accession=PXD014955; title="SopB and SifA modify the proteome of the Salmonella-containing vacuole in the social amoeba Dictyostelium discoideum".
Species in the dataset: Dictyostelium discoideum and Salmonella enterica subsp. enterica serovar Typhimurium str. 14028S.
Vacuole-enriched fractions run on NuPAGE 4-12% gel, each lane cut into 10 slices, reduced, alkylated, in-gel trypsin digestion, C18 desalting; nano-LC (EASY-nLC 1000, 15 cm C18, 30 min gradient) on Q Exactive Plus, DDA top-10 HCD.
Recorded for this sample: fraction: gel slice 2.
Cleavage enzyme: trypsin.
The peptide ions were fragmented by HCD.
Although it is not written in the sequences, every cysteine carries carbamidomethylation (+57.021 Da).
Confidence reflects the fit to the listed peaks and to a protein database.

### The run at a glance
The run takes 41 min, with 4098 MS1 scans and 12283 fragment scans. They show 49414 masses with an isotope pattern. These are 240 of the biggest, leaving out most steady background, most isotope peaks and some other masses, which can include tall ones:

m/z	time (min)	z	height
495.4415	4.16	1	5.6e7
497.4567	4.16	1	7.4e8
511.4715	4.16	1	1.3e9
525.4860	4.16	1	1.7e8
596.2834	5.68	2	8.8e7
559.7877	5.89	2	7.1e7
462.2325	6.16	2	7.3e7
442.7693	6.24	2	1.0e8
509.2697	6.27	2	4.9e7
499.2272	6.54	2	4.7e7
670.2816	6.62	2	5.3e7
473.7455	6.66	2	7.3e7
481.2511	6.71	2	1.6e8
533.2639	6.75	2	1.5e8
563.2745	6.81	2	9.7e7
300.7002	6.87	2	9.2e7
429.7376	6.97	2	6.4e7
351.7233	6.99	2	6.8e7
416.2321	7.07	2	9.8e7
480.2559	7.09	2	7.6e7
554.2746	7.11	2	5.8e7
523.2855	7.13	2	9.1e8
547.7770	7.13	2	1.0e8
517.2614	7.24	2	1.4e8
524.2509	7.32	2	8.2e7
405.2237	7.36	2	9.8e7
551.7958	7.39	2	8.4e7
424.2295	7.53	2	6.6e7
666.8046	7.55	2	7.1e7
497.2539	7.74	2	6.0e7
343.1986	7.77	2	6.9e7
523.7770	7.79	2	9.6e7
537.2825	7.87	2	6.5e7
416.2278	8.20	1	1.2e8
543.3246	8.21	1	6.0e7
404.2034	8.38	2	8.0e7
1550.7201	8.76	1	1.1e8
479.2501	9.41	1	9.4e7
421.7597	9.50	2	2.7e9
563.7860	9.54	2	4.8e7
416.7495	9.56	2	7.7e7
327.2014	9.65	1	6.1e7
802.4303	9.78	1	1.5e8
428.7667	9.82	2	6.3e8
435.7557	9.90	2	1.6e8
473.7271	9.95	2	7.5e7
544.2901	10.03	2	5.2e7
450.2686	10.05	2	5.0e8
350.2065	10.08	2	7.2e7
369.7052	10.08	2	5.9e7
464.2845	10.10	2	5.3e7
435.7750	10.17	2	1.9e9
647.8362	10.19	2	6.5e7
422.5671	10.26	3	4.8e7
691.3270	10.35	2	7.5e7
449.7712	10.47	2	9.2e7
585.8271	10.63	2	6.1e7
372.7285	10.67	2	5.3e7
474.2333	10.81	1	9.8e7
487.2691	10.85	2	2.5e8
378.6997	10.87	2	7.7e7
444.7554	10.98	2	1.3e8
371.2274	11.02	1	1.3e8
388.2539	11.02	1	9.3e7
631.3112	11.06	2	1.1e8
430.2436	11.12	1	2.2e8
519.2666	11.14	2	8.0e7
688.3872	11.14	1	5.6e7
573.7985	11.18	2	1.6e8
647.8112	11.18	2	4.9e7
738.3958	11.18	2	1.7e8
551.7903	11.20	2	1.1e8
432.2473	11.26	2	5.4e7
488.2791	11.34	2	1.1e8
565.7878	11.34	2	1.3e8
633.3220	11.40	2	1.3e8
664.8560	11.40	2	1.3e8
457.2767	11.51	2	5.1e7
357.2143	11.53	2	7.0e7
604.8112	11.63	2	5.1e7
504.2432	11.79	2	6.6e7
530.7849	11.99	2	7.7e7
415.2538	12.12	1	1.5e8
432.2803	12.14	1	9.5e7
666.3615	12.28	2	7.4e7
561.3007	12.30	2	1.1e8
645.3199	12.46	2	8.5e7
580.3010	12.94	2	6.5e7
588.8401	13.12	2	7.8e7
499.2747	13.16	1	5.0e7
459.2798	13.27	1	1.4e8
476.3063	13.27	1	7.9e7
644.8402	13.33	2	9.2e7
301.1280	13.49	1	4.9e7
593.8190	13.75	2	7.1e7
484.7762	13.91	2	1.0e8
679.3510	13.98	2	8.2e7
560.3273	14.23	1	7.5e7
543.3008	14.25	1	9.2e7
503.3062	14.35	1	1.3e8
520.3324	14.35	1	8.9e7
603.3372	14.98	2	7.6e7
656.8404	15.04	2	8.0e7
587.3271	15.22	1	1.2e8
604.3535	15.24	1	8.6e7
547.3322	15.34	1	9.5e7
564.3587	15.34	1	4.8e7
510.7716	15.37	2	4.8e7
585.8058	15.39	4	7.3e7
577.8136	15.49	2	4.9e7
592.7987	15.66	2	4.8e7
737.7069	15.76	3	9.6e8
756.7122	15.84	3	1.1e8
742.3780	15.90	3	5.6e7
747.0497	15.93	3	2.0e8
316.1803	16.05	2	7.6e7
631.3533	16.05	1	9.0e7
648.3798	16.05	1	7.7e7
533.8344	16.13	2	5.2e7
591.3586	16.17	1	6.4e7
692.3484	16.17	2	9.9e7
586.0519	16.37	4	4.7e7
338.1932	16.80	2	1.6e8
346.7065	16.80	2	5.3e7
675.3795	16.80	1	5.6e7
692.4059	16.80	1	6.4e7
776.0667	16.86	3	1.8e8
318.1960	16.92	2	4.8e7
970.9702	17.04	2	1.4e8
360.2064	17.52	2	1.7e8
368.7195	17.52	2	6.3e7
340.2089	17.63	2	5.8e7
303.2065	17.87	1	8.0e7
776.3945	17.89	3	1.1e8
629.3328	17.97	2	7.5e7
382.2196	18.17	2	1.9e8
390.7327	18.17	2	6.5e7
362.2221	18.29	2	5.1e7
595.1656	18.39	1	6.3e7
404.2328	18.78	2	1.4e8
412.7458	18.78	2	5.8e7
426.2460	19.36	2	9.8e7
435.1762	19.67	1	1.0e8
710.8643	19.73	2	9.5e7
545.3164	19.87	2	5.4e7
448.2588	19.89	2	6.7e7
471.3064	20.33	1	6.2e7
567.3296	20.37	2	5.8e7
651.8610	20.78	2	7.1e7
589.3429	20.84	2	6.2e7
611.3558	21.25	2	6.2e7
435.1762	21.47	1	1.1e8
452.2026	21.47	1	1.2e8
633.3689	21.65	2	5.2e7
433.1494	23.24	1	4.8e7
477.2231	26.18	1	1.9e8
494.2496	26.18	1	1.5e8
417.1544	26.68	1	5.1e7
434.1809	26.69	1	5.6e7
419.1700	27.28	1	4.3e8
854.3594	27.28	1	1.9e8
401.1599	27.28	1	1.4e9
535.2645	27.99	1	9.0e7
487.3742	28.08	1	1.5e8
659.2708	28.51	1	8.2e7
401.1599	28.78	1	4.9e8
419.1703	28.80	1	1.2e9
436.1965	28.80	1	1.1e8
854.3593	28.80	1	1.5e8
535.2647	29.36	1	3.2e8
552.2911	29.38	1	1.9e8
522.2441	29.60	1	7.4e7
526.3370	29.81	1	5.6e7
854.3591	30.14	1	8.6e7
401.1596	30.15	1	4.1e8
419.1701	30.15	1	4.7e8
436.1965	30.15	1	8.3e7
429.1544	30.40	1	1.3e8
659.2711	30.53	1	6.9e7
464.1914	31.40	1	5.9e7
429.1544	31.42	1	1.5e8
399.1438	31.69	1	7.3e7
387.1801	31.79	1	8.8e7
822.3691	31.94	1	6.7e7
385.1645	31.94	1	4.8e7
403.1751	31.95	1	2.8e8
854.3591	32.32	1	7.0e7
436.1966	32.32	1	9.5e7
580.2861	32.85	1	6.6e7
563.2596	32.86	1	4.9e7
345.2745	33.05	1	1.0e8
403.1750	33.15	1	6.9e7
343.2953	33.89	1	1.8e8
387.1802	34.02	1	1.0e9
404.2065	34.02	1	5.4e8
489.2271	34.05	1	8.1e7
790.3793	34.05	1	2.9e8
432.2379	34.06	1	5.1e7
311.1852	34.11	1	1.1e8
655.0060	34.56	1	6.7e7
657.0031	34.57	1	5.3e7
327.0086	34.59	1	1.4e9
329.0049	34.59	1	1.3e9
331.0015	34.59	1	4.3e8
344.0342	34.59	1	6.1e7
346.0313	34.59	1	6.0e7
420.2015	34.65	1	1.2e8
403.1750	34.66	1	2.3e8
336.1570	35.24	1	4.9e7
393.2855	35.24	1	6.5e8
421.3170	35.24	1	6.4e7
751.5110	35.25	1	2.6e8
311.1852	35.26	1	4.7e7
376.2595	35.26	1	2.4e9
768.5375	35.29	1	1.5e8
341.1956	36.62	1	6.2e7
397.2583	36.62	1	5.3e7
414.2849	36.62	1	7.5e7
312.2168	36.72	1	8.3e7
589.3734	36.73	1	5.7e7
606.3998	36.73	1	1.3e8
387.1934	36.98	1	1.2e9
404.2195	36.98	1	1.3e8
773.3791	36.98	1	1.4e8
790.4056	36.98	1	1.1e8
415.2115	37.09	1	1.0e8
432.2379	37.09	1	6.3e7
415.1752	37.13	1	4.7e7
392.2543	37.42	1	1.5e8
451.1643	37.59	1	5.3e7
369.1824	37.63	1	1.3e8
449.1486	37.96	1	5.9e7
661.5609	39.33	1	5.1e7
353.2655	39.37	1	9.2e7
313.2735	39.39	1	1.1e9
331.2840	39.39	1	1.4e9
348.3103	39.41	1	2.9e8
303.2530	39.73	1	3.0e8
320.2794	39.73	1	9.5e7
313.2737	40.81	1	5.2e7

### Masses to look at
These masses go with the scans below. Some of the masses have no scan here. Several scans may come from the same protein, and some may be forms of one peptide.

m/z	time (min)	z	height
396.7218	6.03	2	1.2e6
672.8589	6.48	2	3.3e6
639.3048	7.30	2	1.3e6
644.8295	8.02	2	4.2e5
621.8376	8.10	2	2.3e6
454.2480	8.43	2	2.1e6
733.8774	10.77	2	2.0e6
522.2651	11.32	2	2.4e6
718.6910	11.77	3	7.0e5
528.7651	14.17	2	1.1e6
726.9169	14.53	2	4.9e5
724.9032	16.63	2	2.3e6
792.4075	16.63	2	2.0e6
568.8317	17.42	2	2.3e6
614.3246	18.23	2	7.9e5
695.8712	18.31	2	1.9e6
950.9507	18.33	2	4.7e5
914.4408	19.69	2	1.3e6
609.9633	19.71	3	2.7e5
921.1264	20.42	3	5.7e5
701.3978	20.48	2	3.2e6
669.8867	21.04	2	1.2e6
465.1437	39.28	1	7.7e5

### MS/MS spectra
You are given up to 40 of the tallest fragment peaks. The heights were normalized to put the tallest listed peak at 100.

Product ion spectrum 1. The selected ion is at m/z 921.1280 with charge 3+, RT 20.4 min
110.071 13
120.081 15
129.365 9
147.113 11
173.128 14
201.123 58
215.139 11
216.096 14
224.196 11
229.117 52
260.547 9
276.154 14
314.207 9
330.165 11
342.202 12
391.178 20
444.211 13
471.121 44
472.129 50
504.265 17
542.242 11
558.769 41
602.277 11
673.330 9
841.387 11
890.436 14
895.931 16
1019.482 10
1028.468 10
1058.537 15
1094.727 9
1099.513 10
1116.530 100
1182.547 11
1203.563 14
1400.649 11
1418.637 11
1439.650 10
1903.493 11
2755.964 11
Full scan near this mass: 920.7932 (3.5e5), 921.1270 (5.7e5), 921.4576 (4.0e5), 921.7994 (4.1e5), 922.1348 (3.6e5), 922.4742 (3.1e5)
Top hit: VETETINTLDIITNSPEGSEILDEK at M+1
Confidence: high, 98%
Runners-up: none in contention
Source protein: SH3 domain-containing protein (docD, Q54PB7)
Interpreted peaks:
147.113,y1
201.123,a2
215.139,internal-TI
216.096,internal-NT
229.117,b2
276.154,y2
330.165,b3
342.202,internal-LDI
391.178,y3
504.265,y4
542.242,b5-H2O
558.769,y10^2
602.277,y11^2
673.330,b6
890.436,y8
1019.482,y9
1099.513,b10-NH3
1116.530,b10
1203.563,y11
1400.649,y13-H2O
1418.637,y13

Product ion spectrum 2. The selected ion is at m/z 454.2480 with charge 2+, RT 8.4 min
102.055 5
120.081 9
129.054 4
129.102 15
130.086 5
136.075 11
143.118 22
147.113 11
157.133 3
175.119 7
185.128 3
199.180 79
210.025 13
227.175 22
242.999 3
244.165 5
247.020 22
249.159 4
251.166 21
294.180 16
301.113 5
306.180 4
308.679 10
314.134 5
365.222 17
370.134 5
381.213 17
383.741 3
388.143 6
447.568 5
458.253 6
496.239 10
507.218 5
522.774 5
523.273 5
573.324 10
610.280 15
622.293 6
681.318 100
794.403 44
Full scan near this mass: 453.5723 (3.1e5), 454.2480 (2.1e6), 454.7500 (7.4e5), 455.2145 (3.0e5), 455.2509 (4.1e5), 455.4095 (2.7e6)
Top hit: ILANDSFK
Confidence: high, 99%
Runners-up: none in contention
Source protein: SH3 domain-containing protein (docD, Q54PB7)
Interpreted peaks:
120.081,imm(F)
129.102,y1-H2O
130.086,y1-NH3
147.113,y1
157.133,internal-LA-CO
185.128,internal-LA
199.180,a2
227.175,b2
294.180,y2
301.113,internal-AND
381.213,y3
388.143,internal-ANDS
496.239,y4
610.280,y5
681.318,y6
794.403,y7

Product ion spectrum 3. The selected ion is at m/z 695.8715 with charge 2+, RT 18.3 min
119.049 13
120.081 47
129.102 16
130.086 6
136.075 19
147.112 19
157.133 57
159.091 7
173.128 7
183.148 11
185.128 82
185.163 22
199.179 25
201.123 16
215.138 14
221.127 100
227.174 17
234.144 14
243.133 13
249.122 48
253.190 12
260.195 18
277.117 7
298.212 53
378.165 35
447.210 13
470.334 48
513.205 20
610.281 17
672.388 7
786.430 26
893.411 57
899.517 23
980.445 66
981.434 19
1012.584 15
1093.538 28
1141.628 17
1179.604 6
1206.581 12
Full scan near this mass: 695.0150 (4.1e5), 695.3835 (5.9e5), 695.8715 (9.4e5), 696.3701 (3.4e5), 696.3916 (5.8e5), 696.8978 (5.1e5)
Top hit: AIIISPWNDFSK
Confidence: high, 99%
Runners-up: none in contention
Source protein: SH3 domain-containing protein (docD, Q54PB7)
Interpreted peaks:
120.081,imm(F)
129.102,y1-H2O
130.086,y1-NH3
147.112,y1
157.133,a2
159.091,imm(W)
173.128,internal-IS-CO
185.128,b2
199.179,internal-II-CO
201.123,internal-IS
227.174,internal-II
234.144,y2
298.212,b3
447.210,y7^2
513.205,internal-PWND
610.281,y5
893.411,y7
980.445,y8

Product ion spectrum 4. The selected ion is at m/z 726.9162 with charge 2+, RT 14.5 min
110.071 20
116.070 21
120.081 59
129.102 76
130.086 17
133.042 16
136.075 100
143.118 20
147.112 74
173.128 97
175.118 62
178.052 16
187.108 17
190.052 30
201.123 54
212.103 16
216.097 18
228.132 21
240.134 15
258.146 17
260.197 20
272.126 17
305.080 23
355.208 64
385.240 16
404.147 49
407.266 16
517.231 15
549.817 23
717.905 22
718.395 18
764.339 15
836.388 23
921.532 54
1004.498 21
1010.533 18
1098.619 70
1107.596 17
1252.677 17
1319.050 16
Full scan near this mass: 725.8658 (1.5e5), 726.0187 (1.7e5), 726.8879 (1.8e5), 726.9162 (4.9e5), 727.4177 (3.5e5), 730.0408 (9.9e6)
Top hit: no peptide assigned

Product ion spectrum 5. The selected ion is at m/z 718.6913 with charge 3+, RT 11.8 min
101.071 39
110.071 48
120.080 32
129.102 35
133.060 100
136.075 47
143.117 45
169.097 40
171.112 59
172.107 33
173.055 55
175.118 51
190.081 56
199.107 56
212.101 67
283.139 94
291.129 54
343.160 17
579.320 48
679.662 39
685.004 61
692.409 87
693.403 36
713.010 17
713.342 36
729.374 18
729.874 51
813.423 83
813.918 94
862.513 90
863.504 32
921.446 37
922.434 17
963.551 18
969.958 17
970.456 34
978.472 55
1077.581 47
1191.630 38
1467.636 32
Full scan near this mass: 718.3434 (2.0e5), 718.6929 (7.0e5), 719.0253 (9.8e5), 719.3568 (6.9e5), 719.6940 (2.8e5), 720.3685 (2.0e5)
Top hit: TPNSEPAHENNTGIIQLYR
Confidence: high, 99%
Runners-up: none in contention
Source protein: SH3 domain-containing protein (docD, Q54PB7)
Interpreted peaks:
101.071,imm(Q)
110.071,imm(H)
136.075,imm(Y)
169.097,internal-PA
171.112,a2
175.118,y1
199.107,b2
212.101,internal-PN
579.320,y4
685.004,y18^3
692.409,y5
713.010,prec-NH3^3
713.342,prec-NH3^3 M+1
729.374,y12^2
813.423,y14^2
813.918,y14^2 M+1
862.513,y7
921.446,y16^2
963.551,y8
969.958,y17-NH3^2
970.456,y17-NH3^2 M+1
978.472,y17^2
1077.581,y9
1191.630,y10

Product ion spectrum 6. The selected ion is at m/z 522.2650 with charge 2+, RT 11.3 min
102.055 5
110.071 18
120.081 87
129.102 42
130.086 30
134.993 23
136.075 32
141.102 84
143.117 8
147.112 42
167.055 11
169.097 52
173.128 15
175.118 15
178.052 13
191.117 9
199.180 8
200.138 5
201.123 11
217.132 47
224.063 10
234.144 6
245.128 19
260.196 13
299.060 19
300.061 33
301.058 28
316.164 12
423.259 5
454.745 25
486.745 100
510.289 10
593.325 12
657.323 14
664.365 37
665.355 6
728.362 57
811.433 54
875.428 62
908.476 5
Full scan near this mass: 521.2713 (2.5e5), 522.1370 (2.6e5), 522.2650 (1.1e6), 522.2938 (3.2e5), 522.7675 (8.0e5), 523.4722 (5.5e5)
Top hit: APFAM[Oxidation]SYLK
Confidence: high, 99%
Runners-up: none in contention
Source protein: SH3 domain-containing protein (docD, Q54PB7)
Interpreted peaks:
120.081,imm(F)
129.102,y1-H2O
130.086,y1-NH3
136.075,imm(Y)
141.102,a2
147.112,y1
169.097,b2
217.132,internal-PF-CO
245.128,internal-PF
260.196,y2
316.164,b3
423.259,y3
454.745,y8-CH4SO^2
486.745,y8^2
510.289,y4
593.325,y5-CH4SO
657.323,y5
664.365,y6-CH4SO
728.362,y6
811.433,y7-CH4SO
875.428,y7

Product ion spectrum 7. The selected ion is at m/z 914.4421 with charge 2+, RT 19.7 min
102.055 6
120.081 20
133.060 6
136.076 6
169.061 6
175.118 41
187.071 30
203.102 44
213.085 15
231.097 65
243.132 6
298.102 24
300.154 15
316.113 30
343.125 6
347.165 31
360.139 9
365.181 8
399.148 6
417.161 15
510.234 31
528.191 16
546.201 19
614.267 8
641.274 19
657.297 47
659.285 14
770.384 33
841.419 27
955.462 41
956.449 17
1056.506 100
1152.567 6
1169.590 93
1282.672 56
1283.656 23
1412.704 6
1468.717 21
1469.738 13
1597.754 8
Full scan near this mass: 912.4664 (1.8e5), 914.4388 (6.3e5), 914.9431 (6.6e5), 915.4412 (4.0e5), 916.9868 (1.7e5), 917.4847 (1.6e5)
Top hit: TEEGELLTNALFYGDR
Confidence: high, 99%
Runners-up: none in contention
Source protein: SH3 domain-containing protein (docD, Q54PB7)
Interpreted peaks:
102.055,imm(E)
120.081,imm(F)
136.076,imm(Y)
169.061,internal-EG-H2O
175.118,y1
187.071,internal-EG
203.102,a2
213.085,b2-H2O
231.097,b2
243.132,internal-EL
298.102,internal-EEG-H2O
300.154,internal-GEL
316.113,internal-EEG
347.165,y3
360.139,b3
399.148,b4-H2O
417.161,b4
510.234,y4
528.191,b5-H2O
546.201,b5
641.274,b6-H2O
657.297,y5
659.285,b6
770.384,y6
841.419,y7
955.462,y8
1056.506,y9
1152.567,y10-NH3
1169.590,y10
1282.672,y11

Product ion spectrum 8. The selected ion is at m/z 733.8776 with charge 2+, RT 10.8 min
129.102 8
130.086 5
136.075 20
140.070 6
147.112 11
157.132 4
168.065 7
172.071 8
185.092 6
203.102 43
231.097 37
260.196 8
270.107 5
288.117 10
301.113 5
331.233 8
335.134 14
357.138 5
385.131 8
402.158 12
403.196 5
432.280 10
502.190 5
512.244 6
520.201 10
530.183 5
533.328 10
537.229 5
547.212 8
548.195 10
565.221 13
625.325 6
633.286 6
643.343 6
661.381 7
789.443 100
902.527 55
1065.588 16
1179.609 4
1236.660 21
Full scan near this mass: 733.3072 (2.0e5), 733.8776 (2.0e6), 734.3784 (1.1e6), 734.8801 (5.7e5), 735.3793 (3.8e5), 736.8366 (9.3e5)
Top hit: TEGNYIGAQTTALK
Confidence: high, 99%
Runners-up: none in contention
Source protein: SH3 domain-containing protein (docD, Q54PB7)
Interpreted peaks:
129.102,y1-H2O
130.086,y1-NH3
136.075,imm(Y)
147.112,y1
172.071,internal-GN
203.102,a2
231.097,b2
260.196,y2
270.107,b3-H2O
288.117,b3
301.113,internal-EGN
331.233,y3
335.134,internal-GNY
385.131,b4-NH3
402.158,b4
432.280,y4
533.328,y5
537.229,a5
547.212,b5-H2O
548.195,b5-NH3
565.221,b5
661.381,y6
789.443,y8
902.527,y9
1065.588,y10
1236.660,y12

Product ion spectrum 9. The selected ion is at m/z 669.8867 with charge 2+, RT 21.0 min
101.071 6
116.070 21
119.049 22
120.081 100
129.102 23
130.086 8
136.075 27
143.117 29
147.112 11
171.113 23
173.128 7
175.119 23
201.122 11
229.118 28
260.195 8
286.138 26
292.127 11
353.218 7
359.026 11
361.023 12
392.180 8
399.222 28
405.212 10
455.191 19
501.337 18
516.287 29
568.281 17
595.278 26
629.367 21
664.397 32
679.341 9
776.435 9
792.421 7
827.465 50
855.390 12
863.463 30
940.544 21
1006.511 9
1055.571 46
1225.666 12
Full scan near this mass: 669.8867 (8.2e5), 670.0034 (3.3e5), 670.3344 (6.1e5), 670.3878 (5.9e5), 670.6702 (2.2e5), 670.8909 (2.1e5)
Top hit: LGIDLYYQLLK
Confidence: high, 99%
Runners-up: none in contention
Source protein: SH3 domain-containing protein (docD, Q54PB7)
Interpreted peaks:
101.071,imm(Q)
129.102,y1-H2O
130.086,y1-NH3
136.075,imm(Y)
143.117,a2
147.112,y1
171.113,b2
260.195,y2
286.138,internal-GID
392.180,internal-DLY
399.222,b4
405.212,internal-YQL
455.191,internal-YYQ
501.337,y4
664.397,y5
827.465,y6
940.544,y7
1055.571,y8
1225.666,y10

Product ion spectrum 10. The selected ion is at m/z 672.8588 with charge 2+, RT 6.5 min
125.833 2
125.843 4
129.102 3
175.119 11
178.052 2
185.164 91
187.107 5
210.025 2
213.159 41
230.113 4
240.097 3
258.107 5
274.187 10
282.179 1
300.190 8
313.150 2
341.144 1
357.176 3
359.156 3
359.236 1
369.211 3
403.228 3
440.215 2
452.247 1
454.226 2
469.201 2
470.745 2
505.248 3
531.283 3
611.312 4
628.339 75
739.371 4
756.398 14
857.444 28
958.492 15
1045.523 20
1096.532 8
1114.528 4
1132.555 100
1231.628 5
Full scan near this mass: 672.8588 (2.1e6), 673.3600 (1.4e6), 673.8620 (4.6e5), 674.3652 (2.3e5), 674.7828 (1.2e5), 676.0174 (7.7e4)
Top hit: IVSSTTQPQEVR
Confidence: high, 99%
Runners-up: none in contention
Source protein: SH3 domain-containing protein (docD, Q54PB7)
Interpreted peaks:
175.119,y1
185.164,a2
187.107,internal-VS
213.159,b2
230.113,internal-TQ
240.097,internal-QE-H2O
258.107,internal-QE
274.187,y2
282.179,b3-H2O
300.190,b3
357.176,internal-QEV
369.211,b4-H2O
403.228,y3
454.226,internal-PQEV
470.745,y8-H2O^2
531.283,y4
611.312,y5-NH3
628.339,y5
739.371,y6-NH3
756.398,y6
857.444,y7
958.492,y8
1045.523,y9
1132.555,y10
1231.628,y11

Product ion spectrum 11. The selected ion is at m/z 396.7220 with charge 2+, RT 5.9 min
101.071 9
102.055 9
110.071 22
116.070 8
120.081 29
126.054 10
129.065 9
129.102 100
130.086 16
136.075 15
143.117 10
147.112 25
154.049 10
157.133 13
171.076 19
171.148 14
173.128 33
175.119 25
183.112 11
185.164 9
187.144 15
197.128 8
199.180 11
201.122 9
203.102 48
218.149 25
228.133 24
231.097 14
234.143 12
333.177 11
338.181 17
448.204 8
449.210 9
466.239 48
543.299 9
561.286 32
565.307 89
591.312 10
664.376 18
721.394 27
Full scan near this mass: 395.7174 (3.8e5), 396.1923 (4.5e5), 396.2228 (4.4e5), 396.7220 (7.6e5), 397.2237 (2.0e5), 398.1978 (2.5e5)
Top hit: AGVVQYR
Confidence: high, 99%
Runners-up: none in contention
Source protein: SH3 domain-containing protein (docD, Q54PB7)
Interpreted peaks:
101.071,a2
129.065,b2
136.075,imm(Y)
175.119,y1
228.133,b3
338.181,y2
449.210,y3-NH3
466.239,y3
565.307,y4
664.376,y5
721.394,y6

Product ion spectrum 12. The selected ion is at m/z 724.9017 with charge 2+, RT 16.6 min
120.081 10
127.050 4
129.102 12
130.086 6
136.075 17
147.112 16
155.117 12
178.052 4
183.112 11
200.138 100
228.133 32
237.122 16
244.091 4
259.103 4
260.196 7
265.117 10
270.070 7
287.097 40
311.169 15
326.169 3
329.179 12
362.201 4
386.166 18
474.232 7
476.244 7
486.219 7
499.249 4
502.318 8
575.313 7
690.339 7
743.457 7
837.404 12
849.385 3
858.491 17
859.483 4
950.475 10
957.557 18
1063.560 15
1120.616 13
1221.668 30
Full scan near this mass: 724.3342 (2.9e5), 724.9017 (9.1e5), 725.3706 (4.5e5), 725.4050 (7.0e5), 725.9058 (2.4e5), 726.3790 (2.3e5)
Top hit: NITYVDQIEIIK
Confidence: high, 99%
Runners-up: none in contention
Source protein: SH3 domain-containing protein (docD, Q54PB7)
Interpreted peaks:
129.102,y1-H2O
130.086,y1-NH3
136.075,imm(Y)
147.112,y1
200.138,a2
228.133,b2
237.122,internal-TY-CO
244.091,internal-DQ
260.196,y2
265.117,internal-TY
311.169,b3-H2O
329.179,b3
474.232,b4-H2O
486.219,internal-DQIE
502.318,y4
743.457,y6
858.491,y7
957.557,y8
1120.616,y9
1221.668,y10

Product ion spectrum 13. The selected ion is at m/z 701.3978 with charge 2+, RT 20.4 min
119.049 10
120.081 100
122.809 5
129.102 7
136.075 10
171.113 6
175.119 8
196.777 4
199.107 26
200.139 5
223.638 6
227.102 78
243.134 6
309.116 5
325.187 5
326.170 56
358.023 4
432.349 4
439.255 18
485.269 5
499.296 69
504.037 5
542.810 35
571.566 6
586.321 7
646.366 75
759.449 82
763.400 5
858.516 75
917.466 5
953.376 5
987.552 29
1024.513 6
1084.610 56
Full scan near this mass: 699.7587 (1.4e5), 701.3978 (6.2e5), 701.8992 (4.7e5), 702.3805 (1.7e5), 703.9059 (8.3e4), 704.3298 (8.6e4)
Top hit: LGFPEVIFPGAVR
Confidence: high, 99%
Runners-up: none in contention
Source protein: SH3 domain-containing protein (docD, Q54PB7)
Interpreted peaks:
120.081,imm(F)
171.113,b2
175.119,y1
199.107,internal-PE-CO
227.102,internal-PE
325.187,internal-PGAV
326.170,internal-PEV
439.255,internal-PEVI
499.296,y5
542.810,y10^2
586.321,internal-PEVIF
646.366,y6
759.449,y7
858.516,y8
987.552,y9
1084.610,y10

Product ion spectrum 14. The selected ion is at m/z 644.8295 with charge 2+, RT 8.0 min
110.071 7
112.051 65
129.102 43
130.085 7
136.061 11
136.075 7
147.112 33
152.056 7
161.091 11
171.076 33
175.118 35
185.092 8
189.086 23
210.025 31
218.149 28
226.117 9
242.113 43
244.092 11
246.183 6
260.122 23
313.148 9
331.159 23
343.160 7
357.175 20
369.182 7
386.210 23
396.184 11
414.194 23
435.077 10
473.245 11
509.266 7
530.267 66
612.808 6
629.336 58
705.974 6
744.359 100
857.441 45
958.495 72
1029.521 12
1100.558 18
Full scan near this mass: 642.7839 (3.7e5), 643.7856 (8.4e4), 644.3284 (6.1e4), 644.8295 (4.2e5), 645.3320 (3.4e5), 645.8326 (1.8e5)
Top hit: TSAATIDVGSPNR
Confidence: high, 99%
Runners-up: none in contention
Source protein: EGF-like domain-containing protein (DDB_G0290059, Q54GN0)
Interpreted peaks:
161.091,a2
171.076,b2-H2O
175.118,y1
185.092,internal-SP
189.086,b2
242.113,b3-H2O
260.122,b3
313.148,b4-H2O
331.159,b4
369.182,y3-NH3
386.210,y3
414.194,b5-H2O
473.245,y4
530.267,y5
629.336,y6
744.359,y7
857.441,y8
958.495,y9
1029.521,y10
1100.558,y11

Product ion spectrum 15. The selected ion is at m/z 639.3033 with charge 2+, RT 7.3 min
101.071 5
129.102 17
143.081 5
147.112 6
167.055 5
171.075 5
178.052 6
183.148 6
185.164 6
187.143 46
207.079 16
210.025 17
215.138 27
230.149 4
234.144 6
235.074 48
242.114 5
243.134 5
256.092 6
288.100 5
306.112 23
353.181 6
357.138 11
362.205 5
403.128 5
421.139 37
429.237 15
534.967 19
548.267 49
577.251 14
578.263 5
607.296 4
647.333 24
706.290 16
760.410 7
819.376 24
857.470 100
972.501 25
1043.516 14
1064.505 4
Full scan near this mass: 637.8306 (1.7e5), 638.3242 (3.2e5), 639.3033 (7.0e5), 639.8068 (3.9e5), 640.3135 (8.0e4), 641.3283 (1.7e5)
Top hit: M[Oxidation]SADPLVGEQSK
Confidence: high, 99%
Runners-up: none in contention
Source protein: SH3 domain-containing protein (docD, Q54PB7)
Interpreted peaks:
101.071,imm(Q)
129.102,y1-H2O
147.112,y1
171.075,b2-CH4SO
207.079,a2
234.144,y2
235.074,b2
242.114,b3-CH4SO
288.100,b3-H2O
306.112,b3
357.138,b4-CH4SO
362.205,y3
403.128,b4-H2O
421.139,b4
429.237,y8^2
548.267,y5
647.333,y6
760.410,y7
857.470,y8
972.501,y9
1043.516,y10

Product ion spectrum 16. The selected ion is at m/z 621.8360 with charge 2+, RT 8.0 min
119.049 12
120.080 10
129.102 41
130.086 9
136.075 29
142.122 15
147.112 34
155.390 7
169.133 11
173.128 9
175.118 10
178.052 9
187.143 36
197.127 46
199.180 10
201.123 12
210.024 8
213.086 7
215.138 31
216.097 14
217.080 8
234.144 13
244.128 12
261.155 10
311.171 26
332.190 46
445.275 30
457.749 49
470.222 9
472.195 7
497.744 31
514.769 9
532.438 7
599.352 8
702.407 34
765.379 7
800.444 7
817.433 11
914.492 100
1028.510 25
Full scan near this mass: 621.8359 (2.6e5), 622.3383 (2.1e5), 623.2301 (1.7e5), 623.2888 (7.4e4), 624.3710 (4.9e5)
Top hit: LTNPDGTVIANK
Confidence: high, 99%
Runners-up: none in contention
Source protein: SH3 domain-containing protein (docD, Q54PB7)
Interpreted peaks:
129.102,y1-H2O
130.086,y1-NH3
147.112,y1
173.128,internal-TV-CO
187.143,a2
197.127,b2-H2O
201.123,internal-TV
213.086,internal-PD
215.138,b2
216.097,internal-TN
244.128,y2-NH3
261.155,y2
311.171,b3-H2O
332.190,y3
445.275,y4
457.749,y9^2
470.222,internal-PDGTV
514.769,y10^2
702.407,y7
817.433,y8
914.492,y9

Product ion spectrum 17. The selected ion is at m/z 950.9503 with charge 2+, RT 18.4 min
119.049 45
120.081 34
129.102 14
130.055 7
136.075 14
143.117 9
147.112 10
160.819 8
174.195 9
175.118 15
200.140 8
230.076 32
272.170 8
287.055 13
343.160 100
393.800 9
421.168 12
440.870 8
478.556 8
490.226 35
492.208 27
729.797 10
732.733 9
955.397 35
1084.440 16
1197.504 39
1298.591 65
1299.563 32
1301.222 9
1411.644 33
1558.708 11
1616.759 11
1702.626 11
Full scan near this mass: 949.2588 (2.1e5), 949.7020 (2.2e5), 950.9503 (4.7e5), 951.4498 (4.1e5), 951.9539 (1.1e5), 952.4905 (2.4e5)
Top hit: NDIFITLETGEYSQDR
Confidence: fairly high, 90%
Runners-up: none in contention
Source protein: SH3 domain-containing protein (docD, Q54PB7)
Interpreted peaks:
120.081,imm(F)
136.075,imm(Y)
175.118,y1
230.076,b2
343.160,b3
490.226,b4
955.397,y8
1084.440,y9
1298.591,y11
1411.644,y12
1558.708,y13

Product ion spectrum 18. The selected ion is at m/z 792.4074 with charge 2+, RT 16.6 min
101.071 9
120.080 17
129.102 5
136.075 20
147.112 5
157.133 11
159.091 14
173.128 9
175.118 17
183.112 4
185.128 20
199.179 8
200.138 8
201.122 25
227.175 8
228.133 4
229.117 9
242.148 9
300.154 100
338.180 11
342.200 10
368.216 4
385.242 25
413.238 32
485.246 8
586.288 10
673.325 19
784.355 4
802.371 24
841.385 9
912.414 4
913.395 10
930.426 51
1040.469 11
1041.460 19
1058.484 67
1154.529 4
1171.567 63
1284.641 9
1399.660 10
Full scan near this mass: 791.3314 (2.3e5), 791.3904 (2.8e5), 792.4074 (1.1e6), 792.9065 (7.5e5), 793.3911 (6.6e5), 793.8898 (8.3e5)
Top hit: LADILQQESTFYR
Confidence: high, 99%
Runners-up: none in contention
Source protein: SH3 domain-containing protein (docD, Q54PB7)
Interpreted peaks:
101.071,imm(Q)
120.080,imm(F)
136.075,imm(Y)
157.133,a2
175.118,y1
185.128,b2
199.179,internal-IL-CO
201.122,internal-DI-CO
227.175,internal-IL
229.117,internal-DI
242.148,internal-LQ
300.154,b3
338.180,y2
342.200,internal-DIL
385.242,a4
413.238,b4
485.246,y3
586.288,y4
673.325,y5
784.355,y6-H2O
802.371,y6
912.414,y7-H2O
913.395,y7-NH3
930.426,y7
1040.469,y8-H2O
1041.460,y8-NH3
1058.484,y8
1154.529,y9-NH3
1171.567,y9
1284.641,y10
1399.660,y11

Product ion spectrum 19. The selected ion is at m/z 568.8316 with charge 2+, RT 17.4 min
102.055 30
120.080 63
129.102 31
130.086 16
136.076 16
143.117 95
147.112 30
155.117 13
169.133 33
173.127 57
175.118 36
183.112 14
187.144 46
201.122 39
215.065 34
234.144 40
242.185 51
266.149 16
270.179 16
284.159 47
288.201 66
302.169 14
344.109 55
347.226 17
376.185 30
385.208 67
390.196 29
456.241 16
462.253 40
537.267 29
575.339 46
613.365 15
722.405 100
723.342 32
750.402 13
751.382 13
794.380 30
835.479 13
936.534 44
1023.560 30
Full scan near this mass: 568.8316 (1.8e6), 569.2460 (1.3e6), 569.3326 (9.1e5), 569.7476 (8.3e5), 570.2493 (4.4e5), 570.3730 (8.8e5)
Top hit: LSTLFLDISK
Confidence: high, 99%
Runners-up: none in contention
Source protein: SH3 domain-containing protein (docD, Q54PB7)
Interpreted peaks:
120.080,imm(F)
129.102,y1-H2O
130.086,y1-NH3
147.112,y1
173.127,a2
183.112,b2-H2O
201.122,b2
234.144,y2
284.159,b3-H2O
302.169,b3
347.226,y3
376.185,internal-FLD
462.253,y4
575.339,y5
722.405,y6
835.479,y7
936.534,y8
1023.560,y9

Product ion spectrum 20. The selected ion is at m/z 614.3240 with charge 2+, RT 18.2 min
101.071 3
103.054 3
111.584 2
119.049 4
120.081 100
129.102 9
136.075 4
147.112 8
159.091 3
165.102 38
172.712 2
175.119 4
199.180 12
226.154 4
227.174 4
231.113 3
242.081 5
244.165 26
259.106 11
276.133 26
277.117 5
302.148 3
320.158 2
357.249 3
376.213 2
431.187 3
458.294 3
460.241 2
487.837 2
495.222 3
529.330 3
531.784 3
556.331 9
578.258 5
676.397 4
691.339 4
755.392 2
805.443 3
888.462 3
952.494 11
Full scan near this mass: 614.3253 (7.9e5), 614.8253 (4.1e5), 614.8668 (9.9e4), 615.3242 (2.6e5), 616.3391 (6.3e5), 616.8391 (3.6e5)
Top hit: FQFEFATLPK
Confidence: high, 99%
Runners-up: none in contention
Source protein: Discoidin-1 subunit A (dscA-1, P02886) (or a close relative)
Interpreted peaks:
101.071,imm(Q)
120.081,imm(F)
129.102,y1-H2O
147.112,y1
226.154,y2-H2O
244.165,y2
259.106,b2-NH3
276.133,b2
277.117,internal-FE
302.148,internal-FAT-H2O
320.158,internal-FAT
357.249,y3
458.294,y4
495.222,internal-FEFA
529.330,y5
531.784,y9-H2O^2
676.397,y6
805.443,y7

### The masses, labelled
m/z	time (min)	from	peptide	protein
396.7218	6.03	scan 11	AGVVQYR	docD
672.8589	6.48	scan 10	IVSSTTQPQEVR	docD
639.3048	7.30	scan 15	M[Oxidation]SADPLVGEQSK	docD
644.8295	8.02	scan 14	TSAATIDVGSPNR	EGF-like domain-containing protein (Q54GN0)
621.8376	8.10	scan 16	LTNPDGTVIANK	docD
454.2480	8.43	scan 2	ILANDSFK	docD
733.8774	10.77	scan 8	TEGNYIGAQTTALK	docD
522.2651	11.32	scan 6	APFAM[Oxidation]SYLK	docD
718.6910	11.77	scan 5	TPNSEPAHENNTGIIQLYR	docD
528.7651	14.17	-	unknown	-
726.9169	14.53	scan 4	unknown	-
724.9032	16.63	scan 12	NITYVDQIEIIK	docD
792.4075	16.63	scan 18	LADILQQESTFYR	docD
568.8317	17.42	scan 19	LSTLFLDISK	docD
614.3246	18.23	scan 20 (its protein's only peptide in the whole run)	FQFEFATLPK	dscA-1 (or a close relative) (rests on one peptide)
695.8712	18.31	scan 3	AIIISPWNDFSK	docD
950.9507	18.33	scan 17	NDIFITLETGEYSQDR	docD
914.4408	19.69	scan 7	TEEGELLTNALFYGDR	docD
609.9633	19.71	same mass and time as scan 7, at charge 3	TEEGELLTNALFYGDR	docD
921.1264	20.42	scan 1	VETETINTLDIITNSPEGSEILDEK at M+1	docD
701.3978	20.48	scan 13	LGFPEVIFPGAVR	docD
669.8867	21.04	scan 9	LGIDLYYQLLK	docD
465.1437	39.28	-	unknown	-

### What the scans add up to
- Scans 1, 2, 3, 5, 6, 7, 8, 9, 10, 11, 12, 13, 15, 16, 17, 18 and 19: 17 peptides of SH3 domain-containing protein (docD, Q54PB7). These scans cover residues 167-178, 203-221, 496-505, 532-538, 628-656, 671-686, 738-758, 838-849, 922-929, 1021-1034, 1157-1168, 1349-1359, 1371-1395, 1408-1419 and 1562-1574 of its 1924 residues.